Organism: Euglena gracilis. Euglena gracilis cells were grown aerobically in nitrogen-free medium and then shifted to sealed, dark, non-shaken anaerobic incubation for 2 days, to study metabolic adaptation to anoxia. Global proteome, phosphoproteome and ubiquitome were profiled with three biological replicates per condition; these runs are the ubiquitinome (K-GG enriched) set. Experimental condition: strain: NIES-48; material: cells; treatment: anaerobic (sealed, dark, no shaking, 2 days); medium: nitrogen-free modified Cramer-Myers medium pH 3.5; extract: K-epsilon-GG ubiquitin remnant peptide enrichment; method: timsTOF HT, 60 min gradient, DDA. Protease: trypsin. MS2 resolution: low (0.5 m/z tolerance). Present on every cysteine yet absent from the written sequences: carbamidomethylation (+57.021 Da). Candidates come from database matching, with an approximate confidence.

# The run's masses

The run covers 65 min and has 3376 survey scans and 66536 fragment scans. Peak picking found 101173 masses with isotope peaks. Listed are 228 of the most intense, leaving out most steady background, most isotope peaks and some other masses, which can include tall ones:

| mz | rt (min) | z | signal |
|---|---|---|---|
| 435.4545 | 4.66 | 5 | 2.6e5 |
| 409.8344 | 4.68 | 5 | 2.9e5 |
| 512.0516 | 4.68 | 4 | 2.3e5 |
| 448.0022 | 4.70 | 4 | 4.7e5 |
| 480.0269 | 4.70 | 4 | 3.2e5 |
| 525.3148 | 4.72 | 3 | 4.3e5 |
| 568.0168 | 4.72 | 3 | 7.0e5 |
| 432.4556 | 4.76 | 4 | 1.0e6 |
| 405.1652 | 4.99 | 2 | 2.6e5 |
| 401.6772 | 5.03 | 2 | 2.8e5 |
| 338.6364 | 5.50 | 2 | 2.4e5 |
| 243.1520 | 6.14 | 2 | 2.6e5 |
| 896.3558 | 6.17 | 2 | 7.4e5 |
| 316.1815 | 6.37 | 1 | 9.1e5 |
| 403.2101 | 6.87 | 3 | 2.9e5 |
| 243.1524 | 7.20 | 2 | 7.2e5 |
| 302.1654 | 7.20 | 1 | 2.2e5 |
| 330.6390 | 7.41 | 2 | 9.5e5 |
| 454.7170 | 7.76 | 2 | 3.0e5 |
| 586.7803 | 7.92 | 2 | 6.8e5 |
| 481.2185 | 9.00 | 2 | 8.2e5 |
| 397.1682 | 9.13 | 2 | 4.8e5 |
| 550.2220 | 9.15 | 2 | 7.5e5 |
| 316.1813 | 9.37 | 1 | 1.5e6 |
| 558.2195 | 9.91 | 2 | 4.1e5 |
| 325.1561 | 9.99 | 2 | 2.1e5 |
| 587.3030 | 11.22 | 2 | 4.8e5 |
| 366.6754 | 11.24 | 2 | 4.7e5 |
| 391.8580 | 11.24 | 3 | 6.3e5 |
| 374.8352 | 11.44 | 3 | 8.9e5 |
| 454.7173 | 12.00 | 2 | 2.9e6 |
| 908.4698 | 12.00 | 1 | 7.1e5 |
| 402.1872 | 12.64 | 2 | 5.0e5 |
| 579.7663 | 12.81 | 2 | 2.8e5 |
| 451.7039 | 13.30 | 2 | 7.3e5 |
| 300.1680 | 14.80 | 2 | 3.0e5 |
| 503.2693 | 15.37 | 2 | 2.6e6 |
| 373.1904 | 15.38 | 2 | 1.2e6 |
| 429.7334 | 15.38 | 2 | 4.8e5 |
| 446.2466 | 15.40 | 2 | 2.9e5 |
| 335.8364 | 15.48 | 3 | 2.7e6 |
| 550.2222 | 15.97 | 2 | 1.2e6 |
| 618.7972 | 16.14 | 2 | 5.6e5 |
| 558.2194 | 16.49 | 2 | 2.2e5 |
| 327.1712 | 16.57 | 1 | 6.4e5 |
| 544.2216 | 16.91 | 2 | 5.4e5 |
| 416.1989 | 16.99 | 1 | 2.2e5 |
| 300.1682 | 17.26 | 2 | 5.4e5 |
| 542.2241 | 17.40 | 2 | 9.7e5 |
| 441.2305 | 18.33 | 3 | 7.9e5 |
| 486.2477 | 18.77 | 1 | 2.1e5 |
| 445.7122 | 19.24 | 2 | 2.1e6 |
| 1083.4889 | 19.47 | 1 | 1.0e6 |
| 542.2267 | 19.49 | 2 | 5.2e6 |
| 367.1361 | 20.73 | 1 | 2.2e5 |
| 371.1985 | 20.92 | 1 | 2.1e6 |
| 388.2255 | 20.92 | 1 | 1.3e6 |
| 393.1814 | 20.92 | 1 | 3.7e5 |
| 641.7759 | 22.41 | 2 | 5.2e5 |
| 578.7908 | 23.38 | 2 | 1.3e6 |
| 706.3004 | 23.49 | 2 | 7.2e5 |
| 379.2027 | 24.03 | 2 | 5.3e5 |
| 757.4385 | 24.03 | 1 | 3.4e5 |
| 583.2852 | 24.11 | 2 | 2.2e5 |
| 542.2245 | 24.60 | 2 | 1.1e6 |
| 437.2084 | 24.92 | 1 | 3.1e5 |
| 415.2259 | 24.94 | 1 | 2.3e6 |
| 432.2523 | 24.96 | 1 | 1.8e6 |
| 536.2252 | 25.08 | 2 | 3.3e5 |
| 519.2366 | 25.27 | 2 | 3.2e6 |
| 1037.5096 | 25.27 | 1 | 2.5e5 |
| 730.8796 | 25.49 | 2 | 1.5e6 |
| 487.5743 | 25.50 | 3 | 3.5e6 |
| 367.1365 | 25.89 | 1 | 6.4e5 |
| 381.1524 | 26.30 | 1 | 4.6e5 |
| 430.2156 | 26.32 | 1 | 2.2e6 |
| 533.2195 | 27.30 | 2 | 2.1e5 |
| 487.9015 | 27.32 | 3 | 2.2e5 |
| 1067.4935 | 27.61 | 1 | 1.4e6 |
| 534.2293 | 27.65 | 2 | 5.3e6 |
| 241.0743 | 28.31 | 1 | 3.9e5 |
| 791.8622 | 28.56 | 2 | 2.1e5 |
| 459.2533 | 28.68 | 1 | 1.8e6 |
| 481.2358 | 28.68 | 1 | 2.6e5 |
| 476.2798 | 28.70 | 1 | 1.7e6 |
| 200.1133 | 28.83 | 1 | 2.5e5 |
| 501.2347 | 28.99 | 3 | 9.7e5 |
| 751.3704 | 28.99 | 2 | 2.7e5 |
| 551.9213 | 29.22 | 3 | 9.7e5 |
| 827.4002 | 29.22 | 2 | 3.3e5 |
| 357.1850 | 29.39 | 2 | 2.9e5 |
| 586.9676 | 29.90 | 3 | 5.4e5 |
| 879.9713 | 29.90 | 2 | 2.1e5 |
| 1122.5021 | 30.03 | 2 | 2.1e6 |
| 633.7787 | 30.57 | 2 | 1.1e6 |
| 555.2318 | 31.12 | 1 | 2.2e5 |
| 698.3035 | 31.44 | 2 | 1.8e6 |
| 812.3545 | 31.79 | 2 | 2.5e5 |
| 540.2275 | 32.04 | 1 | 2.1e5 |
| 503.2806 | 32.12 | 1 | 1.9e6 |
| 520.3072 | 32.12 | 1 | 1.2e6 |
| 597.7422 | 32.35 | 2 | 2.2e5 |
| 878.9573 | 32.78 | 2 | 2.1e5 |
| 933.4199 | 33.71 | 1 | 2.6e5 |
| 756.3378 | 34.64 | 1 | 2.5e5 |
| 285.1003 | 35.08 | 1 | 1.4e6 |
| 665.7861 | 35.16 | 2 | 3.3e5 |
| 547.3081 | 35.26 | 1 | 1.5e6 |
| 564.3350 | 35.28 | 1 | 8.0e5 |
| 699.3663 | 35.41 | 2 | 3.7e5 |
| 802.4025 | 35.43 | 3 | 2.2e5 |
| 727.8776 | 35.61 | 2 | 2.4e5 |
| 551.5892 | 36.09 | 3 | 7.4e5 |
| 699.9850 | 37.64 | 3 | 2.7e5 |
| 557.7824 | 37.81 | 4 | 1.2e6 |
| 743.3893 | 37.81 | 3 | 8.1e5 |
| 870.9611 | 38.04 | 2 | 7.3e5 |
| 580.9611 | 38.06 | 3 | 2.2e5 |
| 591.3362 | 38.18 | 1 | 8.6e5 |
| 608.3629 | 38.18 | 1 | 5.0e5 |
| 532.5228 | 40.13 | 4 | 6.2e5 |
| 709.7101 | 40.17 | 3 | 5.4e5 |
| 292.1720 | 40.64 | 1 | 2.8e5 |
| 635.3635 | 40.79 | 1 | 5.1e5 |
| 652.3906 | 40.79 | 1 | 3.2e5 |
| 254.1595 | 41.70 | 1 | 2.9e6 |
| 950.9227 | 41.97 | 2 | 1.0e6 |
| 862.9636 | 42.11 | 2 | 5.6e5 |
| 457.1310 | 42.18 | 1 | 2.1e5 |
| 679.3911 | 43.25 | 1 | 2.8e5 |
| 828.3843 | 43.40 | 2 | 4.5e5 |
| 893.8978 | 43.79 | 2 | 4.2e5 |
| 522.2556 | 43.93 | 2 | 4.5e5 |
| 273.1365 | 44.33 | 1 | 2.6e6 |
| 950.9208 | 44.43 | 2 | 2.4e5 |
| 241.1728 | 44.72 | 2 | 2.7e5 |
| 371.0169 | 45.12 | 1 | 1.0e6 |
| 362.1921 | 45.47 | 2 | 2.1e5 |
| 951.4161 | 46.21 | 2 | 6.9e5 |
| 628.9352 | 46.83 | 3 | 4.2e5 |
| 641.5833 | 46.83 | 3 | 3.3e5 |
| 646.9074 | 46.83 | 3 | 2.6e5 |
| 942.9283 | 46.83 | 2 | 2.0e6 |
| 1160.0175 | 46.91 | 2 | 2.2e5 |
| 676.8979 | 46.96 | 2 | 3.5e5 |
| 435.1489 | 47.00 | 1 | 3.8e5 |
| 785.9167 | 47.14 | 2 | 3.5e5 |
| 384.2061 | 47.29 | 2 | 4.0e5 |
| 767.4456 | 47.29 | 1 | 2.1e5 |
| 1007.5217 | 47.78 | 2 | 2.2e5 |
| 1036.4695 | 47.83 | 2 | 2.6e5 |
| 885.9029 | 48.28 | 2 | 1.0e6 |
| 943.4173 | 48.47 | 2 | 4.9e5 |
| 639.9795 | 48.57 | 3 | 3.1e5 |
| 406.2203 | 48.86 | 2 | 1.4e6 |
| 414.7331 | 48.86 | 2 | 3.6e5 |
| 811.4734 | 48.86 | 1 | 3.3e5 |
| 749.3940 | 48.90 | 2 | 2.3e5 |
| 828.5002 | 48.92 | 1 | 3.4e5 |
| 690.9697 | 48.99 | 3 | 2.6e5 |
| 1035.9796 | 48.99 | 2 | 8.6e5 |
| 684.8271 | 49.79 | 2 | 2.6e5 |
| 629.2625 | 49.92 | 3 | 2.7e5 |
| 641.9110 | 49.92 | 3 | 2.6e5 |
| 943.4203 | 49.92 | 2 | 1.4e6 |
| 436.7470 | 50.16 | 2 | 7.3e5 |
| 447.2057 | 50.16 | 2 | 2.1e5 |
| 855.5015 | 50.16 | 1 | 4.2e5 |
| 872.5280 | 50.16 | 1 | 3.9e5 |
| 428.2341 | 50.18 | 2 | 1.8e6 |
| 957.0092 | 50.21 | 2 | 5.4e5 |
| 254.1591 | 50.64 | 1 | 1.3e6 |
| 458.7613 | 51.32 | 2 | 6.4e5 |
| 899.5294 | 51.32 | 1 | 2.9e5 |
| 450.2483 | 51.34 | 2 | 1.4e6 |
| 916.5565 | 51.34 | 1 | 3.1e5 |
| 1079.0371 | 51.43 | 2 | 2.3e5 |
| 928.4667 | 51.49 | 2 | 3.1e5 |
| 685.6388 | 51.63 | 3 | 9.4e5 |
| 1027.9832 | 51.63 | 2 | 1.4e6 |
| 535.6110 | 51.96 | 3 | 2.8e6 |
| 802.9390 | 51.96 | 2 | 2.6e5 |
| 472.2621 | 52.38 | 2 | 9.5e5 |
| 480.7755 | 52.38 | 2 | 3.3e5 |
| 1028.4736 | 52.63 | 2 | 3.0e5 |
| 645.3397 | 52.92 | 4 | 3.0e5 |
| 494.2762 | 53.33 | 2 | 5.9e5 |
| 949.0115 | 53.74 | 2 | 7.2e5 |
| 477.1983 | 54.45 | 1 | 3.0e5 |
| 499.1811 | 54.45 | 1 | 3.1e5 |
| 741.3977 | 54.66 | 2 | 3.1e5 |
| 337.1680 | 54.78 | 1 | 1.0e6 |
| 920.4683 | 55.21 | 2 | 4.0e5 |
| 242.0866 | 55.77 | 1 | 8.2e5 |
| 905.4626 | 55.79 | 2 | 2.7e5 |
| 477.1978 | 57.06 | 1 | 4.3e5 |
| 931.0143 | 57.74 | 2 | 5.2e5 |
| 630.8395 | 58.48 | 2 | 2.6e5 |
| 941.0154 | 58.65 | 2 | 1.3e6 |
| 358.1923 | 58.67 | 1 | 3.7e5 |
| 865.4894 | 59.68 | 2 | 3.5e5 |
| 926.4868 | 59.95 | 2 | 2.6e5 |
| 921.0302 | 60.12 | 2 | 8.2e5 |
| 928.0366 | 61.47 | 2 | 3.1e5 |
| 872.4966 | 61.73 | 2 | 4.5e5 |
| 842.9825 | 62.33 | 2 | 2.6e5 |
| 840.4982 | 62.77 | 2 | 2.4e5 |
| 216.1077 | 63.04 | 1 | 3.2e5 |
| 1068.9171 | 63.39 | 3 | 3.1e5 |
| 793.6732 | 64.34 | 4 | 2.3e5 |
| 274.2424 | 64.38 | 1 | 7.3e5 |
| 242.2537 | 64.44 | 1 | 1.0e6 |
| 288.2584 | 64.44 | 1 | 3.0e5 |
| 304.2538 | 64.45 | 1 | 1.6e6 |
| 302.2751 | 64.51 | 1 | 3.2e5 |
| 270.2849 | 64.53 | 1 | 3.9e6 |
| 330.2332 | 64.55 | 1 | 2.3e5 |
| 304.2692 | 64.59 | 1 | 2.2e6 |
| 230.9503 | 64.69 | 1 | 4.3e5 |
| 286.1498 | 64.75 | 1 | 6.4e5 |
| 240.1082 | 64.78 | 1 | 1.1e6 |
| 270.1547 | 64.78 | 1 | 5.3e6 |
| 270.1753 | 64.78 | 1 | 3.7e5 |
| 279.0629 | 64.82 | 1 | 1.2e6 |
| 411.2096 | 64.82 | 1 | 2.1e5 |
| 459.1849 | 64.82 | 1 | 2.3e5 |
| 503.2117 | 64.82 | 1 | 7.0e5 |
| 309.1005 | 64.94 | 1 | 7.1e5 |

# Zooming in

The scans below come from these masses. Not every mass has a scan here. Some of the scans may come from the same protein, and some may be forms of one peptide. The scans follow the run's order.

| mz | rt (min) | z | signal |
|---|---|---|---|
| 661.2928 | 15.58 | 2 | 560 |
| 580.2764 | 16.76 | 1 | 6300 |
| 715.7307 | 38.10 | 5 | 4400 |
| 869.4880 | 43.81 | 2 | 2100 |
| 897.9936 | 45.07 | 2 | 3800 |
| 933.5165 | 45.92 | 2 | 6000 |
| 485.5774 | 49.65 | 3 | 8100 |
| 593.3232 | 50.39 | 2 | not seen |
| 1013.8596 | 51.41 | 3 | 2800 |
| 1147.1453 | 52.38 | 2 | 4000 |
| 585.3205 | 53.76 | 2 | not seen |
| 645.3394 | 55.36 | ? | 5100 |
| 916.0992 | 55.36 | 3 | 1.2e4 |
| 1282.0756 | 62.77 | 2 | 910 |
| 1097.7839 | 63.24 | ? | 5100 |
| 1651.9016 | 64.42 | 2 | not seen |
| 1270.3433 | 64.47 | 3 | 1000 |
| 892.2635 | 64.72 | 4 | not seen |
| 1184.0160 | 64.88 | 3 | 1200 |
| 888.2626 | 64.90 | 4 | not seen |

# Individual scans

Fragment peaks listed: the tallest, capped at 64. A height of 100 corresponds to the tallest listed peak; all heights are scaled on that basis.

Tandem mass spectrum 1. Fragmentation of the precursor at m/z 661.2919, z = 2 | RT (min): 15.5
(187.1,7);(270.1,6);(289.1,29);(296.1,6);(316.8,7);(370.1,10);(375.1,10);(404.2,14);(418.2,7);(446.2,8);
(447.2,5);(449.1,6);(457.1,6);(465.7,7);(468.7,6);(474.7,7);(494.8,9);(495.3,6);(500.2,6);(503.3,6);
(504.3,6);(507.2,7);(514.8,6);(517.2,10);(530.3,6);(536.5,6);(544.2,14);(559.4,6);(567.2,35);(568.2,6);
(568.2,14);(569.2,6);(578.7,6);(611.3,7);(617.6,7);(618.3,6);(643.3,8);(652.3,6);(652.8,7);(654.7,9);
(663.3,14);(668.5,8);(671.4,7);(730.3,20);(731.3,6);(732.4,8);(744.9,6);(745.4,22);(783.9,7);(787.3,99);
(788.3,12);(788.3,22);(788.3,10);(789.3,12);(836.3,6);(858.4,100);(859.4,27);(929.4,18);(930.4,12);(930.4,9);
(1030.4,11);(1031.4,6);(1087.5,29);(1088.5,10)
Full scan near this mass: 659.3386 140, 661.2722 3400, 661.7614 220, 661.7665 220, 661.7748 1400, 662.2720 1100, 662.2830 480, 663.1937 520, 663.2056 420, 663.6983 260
Marked peaks: 289.1 [y2+] | 404.2 [y3+] | 567.2 [y4+] | 730.3 [y5+] | 787.3 [y6+] | 858.4 [y7+] | 929.4 [y8+] | 1030.4 [y9+] | 1087.5 [y10+] | 544.2 [y10++] | 375.1 [b4-H2O+] | 446.2 [b5-H2O+] | 517.2 [b6-H2O+] | 652.3 [parent-H2O++] | 568.2 [y4+ isotope] | 731.3 [y5+ isotope] | 788.3 [y6+ isotope] | 859.4 [y7+ isotope] | 930.4 [y8+ isotope] | 1031.4 [y9+ isotope] | 1088.5 [y10+ isotope]
Call: FSGTAAGYYDNR
Certainty: 0.99
Other candidates: none

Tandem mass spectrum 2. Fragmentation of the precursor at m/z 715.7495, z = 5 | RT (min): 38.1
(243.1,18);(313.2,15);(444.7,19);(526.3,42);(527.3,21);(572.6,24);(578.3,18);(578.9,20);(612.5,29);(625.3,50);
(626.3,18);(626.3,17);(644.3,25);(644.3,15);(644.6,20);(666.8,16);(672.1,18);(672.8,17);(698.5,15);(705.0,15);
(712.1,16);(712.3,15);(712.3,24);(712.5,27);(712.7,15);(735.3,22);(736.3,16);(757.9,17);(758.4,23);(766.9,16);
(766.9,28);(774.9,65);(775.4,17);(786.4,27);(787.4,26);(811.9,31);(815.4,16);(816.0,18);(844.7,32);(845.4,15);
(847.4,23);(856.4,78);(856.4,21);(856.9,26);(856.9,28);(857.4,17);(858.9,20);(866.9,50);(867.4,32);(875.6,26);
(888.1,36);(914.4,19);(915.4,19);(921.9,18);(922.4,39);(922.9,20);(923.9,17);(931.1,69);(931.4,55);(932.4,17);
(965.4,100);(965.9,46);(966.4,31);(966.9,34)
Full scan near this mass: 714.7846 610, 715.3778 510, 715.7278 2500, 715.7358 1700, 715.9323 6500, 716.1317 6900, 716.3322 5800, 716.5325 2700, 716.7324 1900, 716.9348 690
Marked peaks: 526.3 [y4+] | 625.3 [y5+] | 914.4 [y7+] | 774.9 [y12++] | 856.4 [y13++] | 965.4 [y15++] | 915.4 [b8+] | 672.8 [b12++] | 766.9 [b14++] | 866.9 [b16++] | 888.1 [b23+++] | 931.1 [b24+++] | 712.3 [parent-H2O^5] | 626.3 [y5+ isotope]
Call: SDEQERGITIKSTSISMYYRVSEECVEHLK
Certainty: 0.90
Other candidates: none

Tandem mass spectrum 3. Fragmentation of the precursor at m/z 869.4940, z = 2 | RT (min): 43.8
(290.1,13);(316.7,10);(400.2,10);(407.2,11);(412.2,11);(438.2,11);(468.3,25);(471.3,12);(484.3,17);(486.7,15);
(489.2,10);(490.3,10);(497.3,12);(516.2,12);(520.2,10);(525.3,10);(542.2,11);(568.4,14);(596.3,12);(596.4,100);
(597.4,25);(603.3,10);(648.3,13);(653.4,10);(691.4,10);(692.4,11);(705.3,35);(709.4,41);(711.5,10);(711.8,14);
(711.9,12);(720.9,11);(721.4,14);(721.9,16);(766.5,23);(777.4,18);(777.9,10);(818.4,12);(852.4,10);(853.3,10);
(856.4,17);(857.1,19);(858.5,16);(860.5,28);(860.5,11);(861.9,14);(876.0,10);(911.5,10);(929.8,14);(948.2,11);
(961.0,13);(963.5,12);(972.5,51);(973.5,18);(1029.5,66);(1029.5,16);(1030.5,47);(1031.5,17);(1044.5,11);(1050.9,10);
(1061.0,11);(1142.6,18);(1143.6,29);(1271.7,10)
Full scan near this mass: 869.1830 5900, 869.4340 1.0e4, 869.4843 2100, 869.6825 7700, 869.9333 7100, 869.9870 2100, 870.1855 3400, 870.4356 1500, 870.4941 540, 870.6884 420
Marked peaks: 520.2 [y6+] | 648.3 [y7+] | 705.3 [y8+] | 818.4 [y9+] | 438.2 [y10++] | 972.5 [y11+] | 486.7 [y11++] | 1029.5 [y12+] | 1142.6 [y13+] | 720.9 [y17++] | 777.4 [y18++] | 468.3 [b5+] | 525.3 [b6+] | 596.4 [b7+] | 709.4 [b8+] | 766.5 [b9+] | 691.4 [b8-H2O+] | 497.3 [a6+] | 568.4 [a7+] | 692.4 [y16++ or b8-NH3+] | 860.5 [parent-H2O++] | 597.4 [b7+ isotope] | 973.5 [y11+ isotope]
Call: LAIGLGAIGPGIGQGTASGK
Certainty: 0.99
Other candidates: none

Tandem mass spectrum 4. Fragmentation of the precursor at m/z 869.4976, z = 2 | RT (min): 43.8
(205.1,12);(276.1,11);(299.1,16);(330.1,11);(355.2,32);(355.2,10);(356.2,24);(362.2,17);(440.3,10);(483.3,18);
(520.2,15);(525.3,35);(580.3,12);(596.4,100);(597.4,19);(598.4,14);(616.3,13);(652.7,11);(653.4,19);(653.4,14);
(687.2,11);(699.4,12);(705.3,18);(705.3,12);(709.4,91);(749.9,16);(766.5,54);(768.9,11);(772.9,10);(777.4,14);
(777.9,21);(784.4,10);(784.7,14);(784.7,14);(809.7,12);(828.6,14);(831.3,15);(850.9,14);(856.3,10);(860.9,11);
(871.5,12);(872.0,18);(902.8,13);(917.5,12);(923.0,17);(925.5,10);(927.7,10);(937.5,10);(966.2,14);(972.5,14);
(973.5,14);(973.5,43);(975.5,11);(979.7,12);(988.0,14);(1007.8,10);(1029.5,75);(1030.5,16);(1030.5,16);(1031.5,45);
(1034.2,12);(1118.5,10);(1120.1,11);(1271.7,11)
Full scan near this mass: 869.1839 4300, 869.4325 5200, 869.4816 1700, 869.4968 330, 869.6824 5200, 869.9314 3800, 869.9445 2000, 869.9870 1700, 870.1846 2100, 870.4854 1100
The same precursor as scan 3 and at about the same time. The peaks in common include scan 3's b7+, b8+, b9+, y6+, y8+, y11+, y12+ and y18++.
Marked peaks: 362.2 [y4+] | 520.2 [y6+] | 705.3 [y8+] | 972.5 [y11+] | 1029.5 [y12+] | 777.4 [y18++] | 355.2 [b4+] | 525.3 [b6+] | 596.4 [b7+] | 709.4 [b8+] | 766.5 [b9+] | 440.3 [a5+] | 597.4 [b7+ isotope] | 1030.5 [y12+ isotope]
Call: LAIGLGAIGPGIGQGTASGK
Certainty: 0.90
Other candidates: none

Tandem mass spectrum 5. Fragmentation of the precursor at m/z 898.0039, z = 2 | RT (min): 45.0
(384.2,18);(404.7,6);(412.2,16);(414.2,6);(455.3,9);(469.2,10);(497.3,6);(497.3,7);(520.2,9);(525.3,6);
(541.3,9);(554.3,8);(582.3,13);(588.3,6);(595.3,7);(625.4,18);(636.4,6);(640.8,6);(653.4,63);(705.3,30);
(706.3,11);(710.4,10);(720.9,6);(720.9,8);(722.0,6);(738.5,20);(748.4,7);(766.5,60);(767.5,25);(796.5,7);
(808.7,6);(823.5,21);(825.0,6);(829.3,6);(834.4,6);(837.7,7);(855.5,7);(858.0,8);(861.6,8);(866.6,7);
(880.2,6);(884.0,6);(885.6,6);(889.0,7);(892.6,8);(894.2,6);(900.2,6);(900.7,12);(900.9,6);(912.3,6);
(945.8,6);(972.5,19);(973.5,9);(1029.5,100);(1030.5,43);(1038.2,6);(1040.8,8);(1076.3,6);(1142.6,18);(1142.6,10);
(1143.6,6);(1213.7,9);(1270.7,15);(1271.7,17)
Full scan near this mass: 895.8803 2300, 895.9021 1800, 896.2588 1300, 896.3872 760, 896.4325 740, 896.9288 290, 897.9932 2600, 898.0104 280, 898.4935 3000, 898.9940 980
Relative to scan 4, the neutral mass is about 57.01 Da heavier. Shared peaks include scan 4's y6+, y8+, y11+ and y12+. Moved by the same mass: that scan's b4+ to 412.2 (b5+ here), b6+ to 582.3 (b7+ here), b7+ to 653.4 (b8+ here), b8+ to 766.5 (b9+ here), b9+ to 823.5 (b10+ here).
Marked peaks: 520.2 [y6+] | 705.3 [y8+] | 972.5 [y11+] | 1029.5 [y12+] | 1142.6 [y13+] | 1213.7 [y14+] | 1270.7 [y15+] | 720.9 [y17++] | 412.2 [b5+] | 525.3 [b6+] | 582.3 [b7+] | 653.4 [b8+] | 766.5 [b9+] | 823.5 [b10+] | 748.4 [b9-H2O+] | 384.2 [a5+] | 497.3 [a6+] | 554.3 [a7+] | 625.4 [a8+] | 738.5 [a9+] | 892.6 [a11+] | 889.0 [parent-H2O++] | 706.3 [y8+ isotope] | 767.5 [b9+ isotope] | 973.5 [y11+ isotope] | 1030.5 [y12+ isotope]
Call: GLAIGLGAIGPGIGQGTASGK
Certainty: 0.90
Other candidates: none

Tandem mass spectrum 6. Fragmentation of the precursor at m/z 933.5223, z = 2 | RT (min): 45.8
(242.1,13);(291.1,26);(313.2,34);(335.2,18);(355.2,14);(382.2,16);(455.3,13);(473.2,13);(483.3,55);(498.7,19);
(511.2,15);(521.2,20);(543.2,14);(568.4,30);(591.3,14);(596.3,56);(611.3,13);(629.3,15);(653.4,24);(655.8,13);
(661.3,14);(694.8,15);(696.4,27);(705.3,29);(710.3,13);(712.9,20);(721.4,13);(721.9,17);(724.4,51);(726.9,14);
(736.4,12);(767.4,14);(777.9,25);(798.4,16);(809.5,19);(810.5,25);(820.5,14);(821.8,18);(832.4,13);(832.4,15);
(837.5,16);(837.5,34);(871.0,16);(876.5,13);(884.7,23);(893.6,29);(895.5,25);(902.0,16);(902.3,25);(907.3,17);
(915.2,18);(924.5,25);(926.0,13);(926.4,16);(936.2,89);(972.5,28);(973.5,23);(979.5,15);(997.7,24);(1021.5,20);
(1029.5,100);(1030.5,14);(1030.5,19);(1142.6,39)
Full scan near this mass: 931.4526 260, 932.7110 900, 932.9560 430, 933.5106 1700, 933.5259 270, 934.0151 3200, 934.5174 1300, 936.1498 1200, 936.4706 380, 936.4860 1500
Against scan 5, this peptide measures about 71.04 Da heavier. Shared peaks include scan 5's y8+, y11+, y12+ and y13+. Moved by the same mass: scan 5's b5+ to 483.3 (b6+ here), b6+ to 596.3 (b7+ here), b7+ to 653.4 (b8+ here), b8+ to 724.4 (b9+ here), b9+ to 837.5 (b10+ here).
Marked peaks: 291.1 [y3+] | 705.3 [y8+] | 972.5 [y11+] | 1029.5 [y12+] | 1142.6 [y13+] | 242.1 [b3+] | 313.2 [b4+] | 483.3 [b6+] | 596.3 [b7+] | 653.4 [b8+] | 724.4 [b9+] | 837.5 [b10+] | 876.5 [b11-H2O+] | 455.3 [a6+] | 568.4 [a7+] | 696.4 [a9+] | 809.5 [a10+] | 924.5 [parent-H2O++] | 1030.5 [y12+ isotope]
Call: AGLAIGLGAIGPGIGQGTASGK
Certainty: 0.90
Other candidates: none

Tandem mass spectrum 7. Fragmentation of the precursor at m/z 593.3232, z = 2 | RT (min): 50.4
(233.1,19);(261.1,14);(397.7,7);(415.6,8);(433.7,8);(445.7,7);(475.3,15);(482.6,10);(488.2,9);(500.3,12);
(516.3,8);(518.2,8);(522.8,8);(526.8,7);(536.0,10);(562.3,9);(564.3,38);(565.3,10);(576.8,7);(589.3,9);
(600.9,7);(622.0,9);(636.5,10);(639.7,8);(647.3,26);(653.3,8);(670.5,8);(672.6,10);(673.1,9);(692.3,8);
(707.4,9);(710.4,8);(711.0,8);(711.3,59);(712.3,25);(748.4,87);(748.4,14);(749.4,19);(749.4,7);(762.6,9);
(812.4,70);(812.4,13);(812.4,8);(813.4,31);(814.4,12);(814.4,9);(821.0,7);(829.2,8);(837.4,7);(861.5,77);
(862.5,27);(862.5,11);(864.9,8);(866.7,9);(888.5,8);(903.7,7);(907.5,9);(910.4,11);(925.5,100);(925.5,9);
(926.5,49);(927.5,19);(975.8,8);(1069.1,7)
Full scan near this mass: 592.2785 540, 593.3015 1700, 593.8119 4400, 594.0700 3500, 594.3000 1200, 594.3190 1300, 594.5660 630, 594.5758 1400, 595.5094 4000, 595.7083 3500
Marked peaks: 564.3 [y4+] | 711.3 [y5+] | 812.4 [y6+] | 925.5 [y7+] | 261.1 [b2+] | 475.3 [b4+] | 397.7 [y6-H2O++] | 907.5 [y7-H2O+] | 233.1 [a2+] | 707.4 [a6+] | 565.3 [y4+ isotope] | 712.3 [y5+ isotope]
Call: FLLTFLEM(+15.99)R
Certainty: 0.95
Other candidates: none

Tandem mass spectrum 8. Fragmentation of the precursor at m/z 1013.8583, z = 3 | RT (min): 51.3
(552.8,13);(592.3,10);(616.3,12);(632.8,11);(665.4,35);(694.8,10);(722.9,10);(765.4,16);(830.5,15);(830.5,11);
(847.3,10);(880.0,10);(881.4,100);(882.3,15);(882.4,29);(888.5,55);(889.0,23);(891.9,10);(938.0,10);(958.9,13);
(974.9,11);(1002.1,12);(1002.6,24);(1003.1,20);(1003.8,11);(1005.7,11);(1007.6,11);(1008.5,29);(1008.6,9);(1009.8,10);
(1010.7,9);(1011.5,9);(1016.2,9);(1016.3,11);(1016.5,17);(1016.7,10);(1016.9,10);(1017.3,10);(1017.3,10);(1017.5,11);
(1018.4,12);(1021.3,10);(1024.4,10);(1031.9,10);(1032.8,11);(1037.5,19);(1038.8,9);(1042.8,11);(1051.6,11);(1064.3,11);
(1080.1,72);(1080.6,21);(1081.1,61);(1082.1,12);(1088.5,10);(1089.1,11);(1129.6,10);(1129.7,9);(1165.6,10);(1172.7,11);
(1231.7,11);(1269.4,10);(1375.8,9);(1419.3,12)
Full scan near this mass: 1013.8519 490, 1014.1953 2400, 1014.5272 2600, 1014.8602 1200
Marked peaks: 881.4 [y9+] | 1037.5 [y10+] | 665.4 [b11++] | 765.4 [b13++] | 888.5 [b15++] | 938.0 [b16++] | 1002.1 [b17++] | 1080.1 [b18++] | 882.3 [y9+ isotope]
Call: LAFDSVK(+114.04)QVQVISFVVQRPSGSSSSSW
Certainty: 0.90
Other candidates: none

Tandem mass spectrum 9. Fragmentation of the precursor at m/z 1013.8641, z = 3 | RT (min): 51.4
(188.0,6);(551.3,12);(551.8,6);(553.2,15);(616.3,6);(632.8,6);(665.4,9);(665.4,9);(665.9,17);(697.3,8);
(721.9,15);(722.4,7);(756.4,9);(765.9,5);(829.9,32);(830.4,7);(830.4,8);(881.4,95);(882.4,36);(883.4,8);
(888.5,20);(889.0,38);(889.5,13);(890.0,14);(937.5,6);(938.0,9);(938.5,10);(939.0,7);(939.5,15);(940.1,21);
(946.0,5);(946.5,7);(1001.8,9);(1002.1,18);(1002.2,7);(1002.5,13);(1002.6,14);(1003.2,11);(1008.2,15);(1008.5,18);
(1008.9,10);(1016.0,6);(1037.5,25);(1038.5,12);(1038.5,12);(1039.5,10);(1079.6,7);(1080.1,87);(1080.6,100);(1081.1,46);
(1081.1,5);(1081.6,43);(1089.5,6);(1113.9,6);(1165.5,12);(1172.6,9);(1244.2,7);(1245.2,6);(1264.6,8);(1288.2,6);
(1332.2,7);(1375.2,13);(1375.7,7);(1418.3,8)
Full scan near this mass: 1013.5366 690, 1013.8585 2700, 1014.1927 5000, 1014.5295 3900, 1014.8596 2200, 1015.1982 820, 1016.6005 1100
Same precursor as scan 8 and at about the same time. Shared peaks include that scan's b16++, b17++, b18++, y9+ and y10+.
Marked peaks: 553.2 [y5+] | 697.3 [y7+] | 881.4 [y9+] | 1037.5 [y10+] | 1165.5 [y11+] | 1264.6 [y12+] | 632.8 [y12++] | 551.8 [b9++] | 665.9 [b11++] | 721.9 [b12++] | 889.0 [b15++] | 938.0 [b16++] | 1002.1 [b17++] | 1080.1 [b18++] | 1244.2 [b22++] | 1418.3 [b26++] | 946.0 [b26+++] | 829.9 [b22+++ or b14-H2O++] | 1008.2 [parent-H2O+++] | 882.4 [y9+ isotope] | 1038.5 [y10+ isotope]
Call: LAFDSVK(+114.04)QVQVISFVVQRPSGSSSSSW
Certainty: 0.99
Other candidates: none

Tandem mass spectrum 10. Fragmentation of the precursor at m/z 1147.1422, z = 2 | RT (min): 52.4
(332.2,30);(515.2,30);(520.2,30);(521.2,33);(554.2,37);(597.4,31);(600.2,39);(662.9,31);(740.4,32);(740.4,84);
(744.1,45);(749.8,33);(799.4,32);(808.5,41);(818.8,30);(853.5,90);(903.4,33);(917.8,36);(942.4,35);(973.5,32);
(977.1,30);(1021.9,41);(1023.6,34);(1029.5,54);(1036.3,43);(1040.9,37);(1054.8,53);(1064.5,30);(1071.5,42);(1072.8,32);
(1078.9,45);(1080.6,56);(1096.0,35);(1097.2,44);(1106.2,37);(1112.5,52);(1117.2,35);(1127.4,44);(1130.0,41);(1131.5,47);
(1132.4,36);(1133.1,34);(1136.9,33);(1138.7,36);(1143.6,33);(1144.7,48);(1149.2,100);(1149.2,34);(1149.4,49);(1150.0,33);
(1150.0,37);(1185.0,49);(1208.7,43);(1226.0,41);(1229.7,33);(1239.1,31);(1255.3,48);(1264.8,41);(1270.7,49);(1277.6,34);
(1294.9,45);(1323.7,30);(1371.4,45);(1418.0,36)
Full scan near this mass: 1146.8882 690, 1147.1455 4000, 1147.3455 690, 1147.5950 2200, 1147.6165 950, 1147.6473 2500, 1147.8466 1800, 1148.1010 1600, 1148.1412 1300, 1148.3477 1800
Marked peaks: 520.2 [y6+] | 1029.5 [y12+] | 1270.7 [y15+] | 740.4 [b9+] | 853.5 [b10+] | 1023.6 [b12+] | 1080.6 [b13+] | 1264.8 [b15+]
Call: ASVIGAGLAIGLGAIGPGIGQGTASGK
Certainty: 0.45
Other candidates: other 0.55

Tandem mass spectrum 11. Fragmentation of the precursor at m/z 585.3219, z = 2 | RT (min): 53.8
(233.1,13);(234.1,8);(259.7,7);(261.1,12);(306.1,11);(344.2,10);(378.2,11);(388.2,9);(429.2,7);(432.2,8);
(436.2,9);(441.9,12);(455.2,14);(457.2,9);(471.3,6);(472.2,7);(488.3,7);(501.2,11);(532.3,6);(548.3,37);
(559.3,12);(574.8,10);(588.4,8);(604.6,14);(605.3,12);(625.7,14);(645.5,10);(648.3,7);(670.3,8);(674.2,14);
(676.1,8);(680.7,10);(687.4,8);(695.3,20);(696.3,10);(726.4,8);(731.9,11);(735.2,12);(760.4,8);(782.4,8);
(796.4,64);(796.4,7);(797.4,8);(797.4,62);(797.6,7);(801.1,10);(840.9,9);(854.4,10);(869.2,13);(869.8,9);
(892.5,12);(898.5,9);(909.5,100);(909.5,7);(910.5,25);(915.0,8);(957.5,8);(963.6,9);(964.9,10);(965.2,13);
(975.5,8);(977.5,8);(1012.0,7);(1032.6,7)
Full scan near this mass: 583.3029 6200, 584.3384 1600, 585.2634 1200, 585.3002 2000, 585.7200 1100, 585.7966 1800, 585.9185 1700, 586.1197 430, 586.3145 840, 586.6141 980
Compared with scan 7, this peptide measures about 16.00 Da lighter. The peaks in common include that scan's b2+. Shifted by that mass: scan 7's y4+ to 548.3, y5+ to 695.3, y6+ to 796.4, y7+ to 909.5.
Marked peaks: 306.1 [y2+] | 548.3 [y4+] | 695.3 [y5+] | 796.4 [y6+] | 909.5 [y7+] | 455.2 [y7++] | 261.1 [b2+] | 892.5 [y7-NH3+] | 457.2 [b4-H2O+] | 977.5 [b8-H2O+] | 233.1 [a2+] | 696.3 [y5+ isotope]
Call: FLLTFLEMR
Certainty: 0.99
Other candidates: none

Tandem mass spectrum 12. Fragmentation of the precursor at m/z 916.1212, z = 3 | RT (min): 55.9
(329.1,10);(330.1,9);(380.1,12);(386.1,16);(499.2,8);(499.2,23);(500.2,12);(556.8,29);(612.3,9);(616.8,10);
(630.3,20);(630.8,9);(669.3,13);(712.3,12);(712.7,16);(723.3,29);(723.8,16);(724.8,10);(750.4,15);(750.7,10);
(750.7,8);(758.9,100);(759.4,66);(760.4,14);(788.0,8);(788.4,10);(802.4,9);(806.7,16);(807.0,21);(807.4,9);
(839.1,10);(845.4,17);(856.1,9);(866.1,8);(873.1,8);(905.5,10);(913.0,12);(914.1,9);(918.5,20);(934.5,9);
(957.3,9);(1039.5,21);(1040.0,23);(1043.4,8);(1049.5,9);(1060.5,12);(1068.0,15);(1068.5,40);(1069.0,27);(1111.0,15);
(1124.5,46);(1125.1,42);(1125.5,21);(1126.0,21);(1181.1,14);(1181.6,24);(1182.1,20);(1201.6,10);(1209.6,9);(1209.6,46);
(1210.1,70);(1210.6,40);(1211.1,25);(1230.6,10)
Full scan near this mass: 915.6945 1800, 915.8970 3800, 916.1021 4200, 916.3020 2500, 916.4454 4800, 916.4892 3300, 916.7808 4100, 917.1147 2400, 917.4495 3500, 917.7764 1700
Marked peaks: 329.1 [y2+] | 386.1 [y3+] | 499.2 [y4+] | 612.3 [y5+] | 669.3 [y6+] | 1230.6 [y11+] | 380.1 [b4+] | 556.8 [b11++] | 630.3 [b12++] | 723.3 [b13++] | 758.9 [b14++] | 807.4 [b15++] | 1039.5 [b19++] | 1068.5 [b20++] | 1124.5 [b21++] | 1181.1 [b22++] | 1209.6 [b23++]
Call: AGHNPIHSLNAFWAPYSDVGLLGFY
Certainty: 0.90
Other candidates: none

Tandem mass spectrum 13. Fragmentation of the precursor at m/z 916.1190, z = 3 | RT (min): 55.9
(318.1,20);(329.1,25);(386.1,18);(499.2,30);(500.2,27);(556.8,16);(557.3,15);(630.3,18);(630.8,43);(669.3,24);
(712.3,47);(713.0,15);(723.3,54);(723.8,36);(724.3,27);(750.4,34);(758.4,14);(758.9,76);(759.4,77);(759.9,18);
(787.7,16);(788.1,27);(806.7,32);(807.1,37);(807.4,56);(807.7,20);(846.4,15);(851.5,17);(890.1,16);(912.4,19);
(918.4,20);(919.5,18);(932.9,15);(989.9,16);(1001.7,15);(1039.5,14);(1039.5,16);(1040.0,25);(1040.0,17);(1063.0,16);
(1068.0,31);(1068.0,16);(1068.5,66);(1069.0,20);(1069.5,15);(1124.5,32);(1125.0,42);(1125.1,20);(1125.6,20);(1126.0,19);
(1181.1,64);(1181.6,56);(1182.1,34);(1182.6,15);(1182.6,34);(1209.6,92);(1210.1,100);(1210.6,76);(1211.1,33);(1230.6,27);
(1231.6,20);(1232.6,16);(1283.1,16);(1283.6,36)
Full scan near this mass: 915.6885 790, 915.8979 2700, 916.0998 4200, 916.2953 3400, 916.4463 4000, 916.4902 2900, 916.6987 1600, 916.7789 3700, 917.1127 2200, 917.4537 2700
Same precursor as scan 12 and at about the same time. The peaks in common include that scan's b20++, b22++, b23++, y2+, y3+, y4+, y6+ and y11+.
Marked peaks: 329.1 [y2+] | 386.1 [y3+] | 499.2 [y4+] | 669.3 [y6+] | 1230.6 [y11+] | 556.8 [b11++] | 630.8 [b12++] | 723.3 [b13++] | 759.4 [b14++] | 807.4 [b15++] | 932.9 [b17++] | 989.9 [b18++] | 1040.0 [b19++] | 1068.5 [b20++] | 1125.0 [b21++] | 1181.1 [b22++] | 788.1 [b22+++] | 1210.1 [b23++] | 1283.1 [b24++] | 1231.6 [y11+ isotope]
Call: AGHNPIHSLNAFWAPYSDVGLLGFY
Certainty: 0.99
Other candidates: none

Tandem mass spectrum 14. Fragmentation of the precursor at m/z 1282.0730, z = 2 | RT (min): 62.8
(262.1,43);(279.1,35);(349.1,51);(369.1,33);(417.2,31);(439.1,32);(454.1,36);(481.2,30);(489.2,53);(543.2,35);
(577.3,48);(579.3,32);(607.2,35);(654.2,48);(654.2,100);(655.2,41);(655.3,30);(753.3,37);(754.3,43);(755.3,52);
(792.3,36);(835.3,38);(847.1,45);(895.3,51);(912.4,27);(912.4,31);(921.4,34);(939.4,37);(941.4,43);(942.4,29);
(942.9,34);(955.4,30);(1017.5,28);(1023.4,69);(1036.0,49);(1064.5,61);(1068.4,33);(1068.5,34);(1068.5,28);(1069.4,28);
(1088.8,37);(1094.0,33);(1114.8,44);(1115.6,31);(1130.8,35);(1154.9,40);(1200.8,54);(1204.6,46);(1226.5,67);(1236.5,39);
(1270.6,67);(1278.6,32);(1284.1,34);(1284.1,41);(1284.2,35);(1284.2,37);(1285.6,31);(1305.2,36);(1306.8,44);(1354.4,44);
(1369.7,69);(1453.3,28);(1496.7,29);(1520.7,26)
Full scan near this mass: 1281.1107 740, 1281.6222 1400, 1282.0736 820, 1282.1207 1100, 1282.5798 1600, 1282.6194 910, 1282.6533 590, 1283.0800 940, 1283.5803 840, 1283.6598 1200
Marked peaks: 262.1 [y2+] | 349.1 [y3+] | 579.3 [y5+] | 912.4 [y8+] | 1285.6 [y11+] | 955.4 [y16++] | 654.2 [b5+] | 753.3 [b6+] | 939.4 [b7+] | 1068.5 [b8+] | 1278.6 [b10+] | 1520.7 [b12+] | 489.2 [b4-H2O+] | 921.4 [b7-H2O+] | 655.2 [b5+ isotope]
Call: AFCQFVWEPINQMFDAVMSDK
Certainty: 0.95
Other candidates: none

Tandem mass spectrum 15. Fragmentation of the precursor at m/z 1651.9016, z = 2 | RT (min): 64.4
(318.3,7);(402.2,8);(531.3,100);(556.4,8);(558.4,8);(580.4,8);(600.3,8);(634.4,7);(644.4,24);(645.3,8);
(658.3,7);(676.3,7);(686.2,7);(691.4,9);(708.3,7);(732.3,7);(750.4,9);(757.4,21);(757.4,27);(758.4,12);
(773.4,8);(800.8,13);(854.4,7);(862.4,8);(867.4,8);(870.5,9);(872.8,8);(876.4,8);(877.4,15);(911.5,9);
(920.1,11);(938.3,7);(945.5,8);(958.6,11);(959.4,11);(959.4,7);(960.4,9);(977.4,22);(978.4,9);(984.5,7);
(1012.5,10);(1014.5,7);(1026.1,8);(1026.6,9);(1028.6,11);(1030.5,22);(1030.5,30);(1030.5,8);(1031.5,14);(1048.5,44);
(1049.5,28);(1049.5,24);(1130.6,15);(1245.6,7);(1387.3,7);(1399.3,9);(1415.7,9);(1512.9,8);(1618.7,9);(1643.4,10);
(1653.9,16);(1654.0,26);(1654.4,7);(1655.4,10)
Marked peaks: 402.2 [y3+] | 531.3 [y4+] | 644.4 [y5+] | 757.4 [y6+] | 870.5 [y7+] | 1028.6 [y9+] | 945.5 [y16++] | 676.3 [b5+] | 876.4 [b7+] | 977.4 [b8+] | 1048.5 [b9+] | 658.3 [b5-H2O+] | 959.4 [b8-H2O+] | 1030.5 [b9-H2O+] | 645.3 [y5+ isotope] | 758.4 [y6+ isotope] | 978.4 [b8+ isotope] | 1049.5 [b9+ isotope]
Call: YFTTYLSTAPVVAVLWFTLTASLLIEINR
Certainty: 0.90
Other candidates: none

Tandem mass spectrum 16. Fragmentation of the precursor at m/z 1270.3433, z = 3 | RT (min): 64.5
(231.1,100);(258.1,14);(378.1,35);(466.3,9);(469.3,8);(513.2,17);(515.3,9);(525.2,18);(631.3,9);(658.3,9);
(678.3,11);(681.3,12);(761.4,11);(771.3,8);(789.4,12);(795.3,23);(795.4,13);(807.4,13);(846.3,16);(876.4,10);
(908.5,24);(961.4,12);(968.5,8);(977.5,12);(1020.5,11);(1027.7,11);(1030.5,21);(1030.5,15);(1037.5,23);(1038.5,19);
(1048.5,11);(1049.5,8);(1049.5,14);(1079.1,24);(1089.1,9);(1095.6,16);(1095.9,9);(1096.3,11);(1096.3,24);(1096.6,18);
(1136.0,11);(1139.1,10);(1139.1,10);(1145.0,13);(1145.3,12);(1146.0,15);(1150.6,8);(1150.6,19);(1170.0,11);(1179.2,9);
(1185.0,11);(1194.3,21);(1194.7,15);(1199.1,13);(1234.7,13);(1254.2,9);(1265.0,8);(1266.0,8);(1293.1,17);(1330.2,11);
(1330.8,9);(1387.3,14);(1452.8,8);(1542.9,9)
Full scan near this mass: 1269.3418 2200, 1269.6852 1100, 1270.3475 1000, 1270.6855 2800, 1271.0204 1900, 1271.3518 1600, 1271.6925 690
Against scan 15, the neutral mass is about 506.22 Da heavier. Recurring here: that scan's b7+, b8+ and b9+. Shifted by that mass: scan 15's y3+ to 908.5 (y7+ here), y4+ to 1037.5 (y8+ here), y5+ to 1150.6 (y9+ here).
Marked peaks: 231.1 [y2+] | 378.1 [y3+] | 525.2 [y4+] | 681.3 [y5+] | 795.3 [y6+] | 908.5 [y7+] | 1037.5 [y8+] | 1150.6 [y9+] | 513.2 [b4+] | 789.4 [b6+] | 876.4 [b7+] | 977.5 [b8+] | 1048.5 [b9+] | 1330.2 [b24++] | 658.3 [b5-H2O+] | 771.3 [b6-H2O+] | 1030.5 [b9-H2O+] | 761.4 [a6+] | 1020.5 [y8-NH3+ or a9+] | 1038.5 [y8+ isotope] | 1049.5 [b9+ isotope]
Call: YFTTYLSTAPVVAVLWFTLTASLLIEINRFFPD
Certainty: 0.90
Other candidates: none

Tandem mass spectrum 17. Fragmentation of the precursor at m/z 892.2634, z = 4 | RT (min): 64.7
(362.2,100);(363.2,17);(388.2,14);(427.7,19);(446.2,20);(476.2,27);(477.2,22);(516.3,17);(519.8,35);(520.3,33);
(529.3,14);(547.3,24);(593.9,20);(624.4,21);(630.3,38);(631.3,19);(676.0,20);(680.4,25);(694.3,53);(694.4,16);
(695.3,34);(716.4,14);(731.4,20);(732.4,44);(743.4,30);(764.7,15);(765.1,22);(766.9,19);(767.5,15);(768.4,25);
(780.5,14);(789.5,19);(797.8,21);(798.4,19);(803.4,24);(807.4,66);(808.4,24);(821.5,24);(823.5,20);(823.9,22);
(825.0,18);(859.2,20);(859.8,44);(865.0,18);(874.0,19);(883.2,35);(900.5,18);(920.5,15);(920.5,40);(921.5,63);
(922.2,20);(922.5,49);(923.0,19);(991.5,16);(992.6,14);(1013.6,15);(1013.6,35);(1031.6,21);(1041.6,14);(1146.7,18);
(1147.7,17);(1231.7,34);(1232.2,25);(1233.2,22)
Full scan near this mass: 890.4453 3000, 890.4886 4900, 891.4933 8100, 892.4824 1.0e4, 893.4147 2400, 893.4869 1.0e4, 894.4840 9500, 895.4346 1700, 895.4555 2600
Marked peaks: 362.2 [y3+] | 476.2 [y4+] | 547.3 [y5+] | 694.3 [y6+] | 807.4 [y7+] | 920.5 [y8+] | 991.5 [y9+] | 767.5 [b7+] | 427.7 [b8++] | 519.8 [b10++] | 731.4 [b13++] | 766.9 [b14++] | 823.5 [b15++] | 874.0 [b16++] | 1146.7 [b21++] | 1231.7 [b23++] | 529.3 [y5-H2O+] | 865.0 [b16-H2O++] | 921.5 [b17-H2O++] | 1031.6 [b19-H2O++] | 363.2 [y3+ isotope] | 808.4 [y7+ isotope]
Call: IRGTLLLSLAFM(+15.99)EALTIYGLVVALAIIFANPFV
Certainty: 0.99
Other candidates: none

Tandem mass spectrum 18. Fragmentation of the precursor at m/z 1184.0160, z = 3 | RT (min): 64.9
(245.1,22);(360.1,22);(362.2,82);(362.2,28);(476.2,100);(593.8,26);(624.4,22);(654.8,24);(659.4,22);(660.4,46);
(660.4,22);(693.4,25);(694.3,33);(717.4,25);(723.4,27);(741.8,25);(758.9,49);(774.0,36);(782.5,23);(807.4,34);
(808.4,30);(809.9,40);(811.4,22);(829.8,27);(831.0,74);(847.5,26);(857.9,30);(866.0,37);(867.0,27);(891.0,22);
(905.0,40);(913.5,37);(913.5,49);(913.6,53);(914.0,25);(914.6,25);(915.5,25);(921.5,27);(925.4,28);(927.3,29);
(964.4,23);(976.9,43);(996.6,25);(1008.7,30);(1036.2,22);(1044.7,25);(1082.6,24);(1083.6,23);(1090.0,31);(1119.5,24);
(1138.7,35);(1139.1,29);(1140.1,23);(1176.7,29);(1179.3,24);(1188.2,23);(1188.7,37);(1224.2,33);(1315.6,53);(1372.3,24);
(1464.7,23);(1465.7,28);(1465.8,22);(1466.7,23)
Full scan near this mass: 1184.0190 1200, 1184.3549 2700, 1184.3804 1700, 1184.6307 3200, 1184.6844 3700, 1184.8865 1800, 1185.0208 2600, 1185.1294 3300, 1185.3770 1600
Compared with scan 17, this peptide measures about 16.00 Da lighter. Shared peaks include that scan's y3+, y4+, y6+ and y7+. Shifted by that mass, divided by the ion's charge: scan 17's b13++ to 723.4, b14++ to 758.9, b16++ to 866.0, b21++ to 1138.7.
Marked peaks: 362.2 [y3+] | 476.2 [y4+] | 694.3 [y6+] | 807.4 [y7+] | 723.4 [b13++] | 758.9 [b14++] | 866.0 [b16++] | 1138.7 [b21++] | 1188.7 [b22++] | 1315.6 [b25++] | 1372.3 [b26++] | 913.6 [b17-H2O++] | 1179.3 [b22-H2O++]
Call: IRGTLLLSLAFMEALTIYGLVVALAIIFANPFV
Certainty: 0.90
Other candidates: none

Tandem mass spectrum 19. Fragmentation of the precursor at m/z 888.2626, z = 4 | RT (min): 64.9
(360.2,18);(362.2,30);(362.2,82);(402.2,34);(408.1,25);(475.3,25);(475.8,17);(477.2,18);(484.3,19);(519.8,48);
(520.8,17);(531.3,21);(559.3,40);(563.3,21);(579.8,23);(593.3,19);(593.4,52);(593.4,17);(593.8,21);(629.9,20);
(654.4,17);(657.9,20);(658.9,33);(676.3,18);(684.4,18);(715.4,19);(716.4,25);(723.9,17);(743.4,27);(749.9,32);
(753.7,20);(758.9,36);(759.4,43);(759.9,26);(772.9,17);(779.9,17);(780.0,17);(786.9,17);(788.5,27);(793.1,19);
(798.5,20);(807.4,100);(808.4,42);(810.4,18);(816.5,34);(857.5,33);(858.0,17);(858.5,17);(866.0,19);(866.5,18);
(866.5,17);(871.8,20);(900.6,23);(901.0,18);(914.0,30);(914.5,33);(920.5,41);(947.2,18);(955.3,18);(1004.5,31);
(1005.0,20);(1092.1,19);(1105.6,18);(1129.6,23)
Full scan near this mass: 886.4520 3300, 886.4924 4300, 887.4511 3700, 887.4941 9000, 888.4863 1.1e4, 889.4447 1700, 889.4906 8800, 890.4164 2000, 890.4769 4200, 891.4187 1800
Same neutral mass as scan 18, at another charge and at about the same time. Shared peaks include scan 18's b14++, b16++, y3+ and y7+.
Marked peaks: 362.2 [y3+] | 807.4 [y7+] | 920.5 [y8+] | 654.4 [b6+] | 484.3 [b9++] | 519.8 [b10++] | 593.4 [b11++] | 658.9 [b12++] | 758.9 [b14++] | 866.0 [b16++] | 1004.5 [b18++] | 676.3 [y6-H2O+] | 808.4 [y7+ isotope]
Call: IRGTLLLSLAFMEALTIYGLVVALAIIFANPFV
Certainty: 0.90
Other candidates: none

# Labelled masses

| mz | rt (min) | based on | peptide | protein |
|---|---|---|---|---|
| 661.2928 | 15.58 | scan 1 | FSGTAAGYYDNR | RBCS |
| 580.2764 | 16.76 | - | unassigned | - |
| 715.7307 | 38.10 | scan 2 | SDEQERGITIKSTSISMYYRVSEECVEHLK | EF2 |
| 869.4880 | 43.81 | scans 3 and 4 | LAIGLGAIGPGIGQGTASGK | atpH |
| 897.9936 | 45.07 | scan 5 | GLAIGLGAIGPGIGQGTASGK | atpH |
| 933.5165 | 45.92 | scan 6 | AGLAIGLGAIGPGIGQGTASGK | atpH |
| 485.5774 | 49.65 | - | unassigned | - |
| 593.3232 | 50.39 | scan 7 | FLLTFLEM(+15.99)R | rps4 |
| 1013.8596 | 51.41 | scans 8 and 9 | LAFDSVK(+114.04)QVQVISFVVQRPSGSSSSSW | RBCS |
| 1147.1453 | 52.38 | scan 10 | ASVIGAGLAIGLGAIGPGIGQGTASGK (only a guess) | atpH, if the peptide is right |
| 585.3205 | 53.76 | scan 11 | FLLTFLEMR | rps4 |
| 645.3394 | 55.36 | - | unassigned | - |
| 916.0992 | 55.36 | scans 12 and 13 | AGHNPIHSLNAFWAPYSDVGLLGFY | Ubiquinol-cytochrome-c reductase complex core protein I, mitochondrial (P43264) |
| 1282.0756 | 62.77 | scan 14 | AFCQFVWEPINQMFDAVMSDK | EF2 |
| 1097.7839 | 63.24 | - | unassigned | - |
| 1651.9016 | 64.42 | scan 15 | YFTTYLSTAPVVAVLWFTLTASLLIEINR | psaJ |
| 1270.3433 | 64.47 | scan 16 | YFTTYLSTAPVVAVLWFTLTASLLIEINRFFPD | psaJ |
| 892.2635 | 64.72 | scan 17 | IRGTLLLSLAFM(+15.99)EALTIYGLVVALAIIFANPFV | atpH |
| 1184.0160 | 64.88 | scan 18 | IRGTLLLSLAFMEALTIYGLVVALAIIFANPFV | atpH |
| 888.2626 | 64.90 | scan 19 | IRGTLLLSLAFMEALTIYGLVVALAIIFANPFV | atpH |

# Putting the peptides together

- Scans 1, 8 and 9: 2 peptides of Ribulose bisphosphate carboxylase small subunit, chloroplastic (RBCS, P16881, Euglena gracilis). These scans cover residues 194-205 and 960-986 of its 1273 residues.
- Scans 2 and 14: 2 peptides of Elongation factor 2 (EF2, Q9M655, Euglena gracilis). These scans cover residues 32-61 and 239-259 of its 789 residues.
- Scans 3, 4, 5, 6, 17, 18 and 19: 4 peptides of ATP synthase subunit c, chloroplastic (atpH, P10603, Euglena gracilis). These scans cover residues 13-34 and 49-81 of its 81 residues. Scan 10 may belong here too.
- Scans 15 and 16: 2 peptides of Photosystem I reaction center subunit IX (psaJ, P30394, Euglena gracilis). These scans cover residues 3-35 of its 37 residues.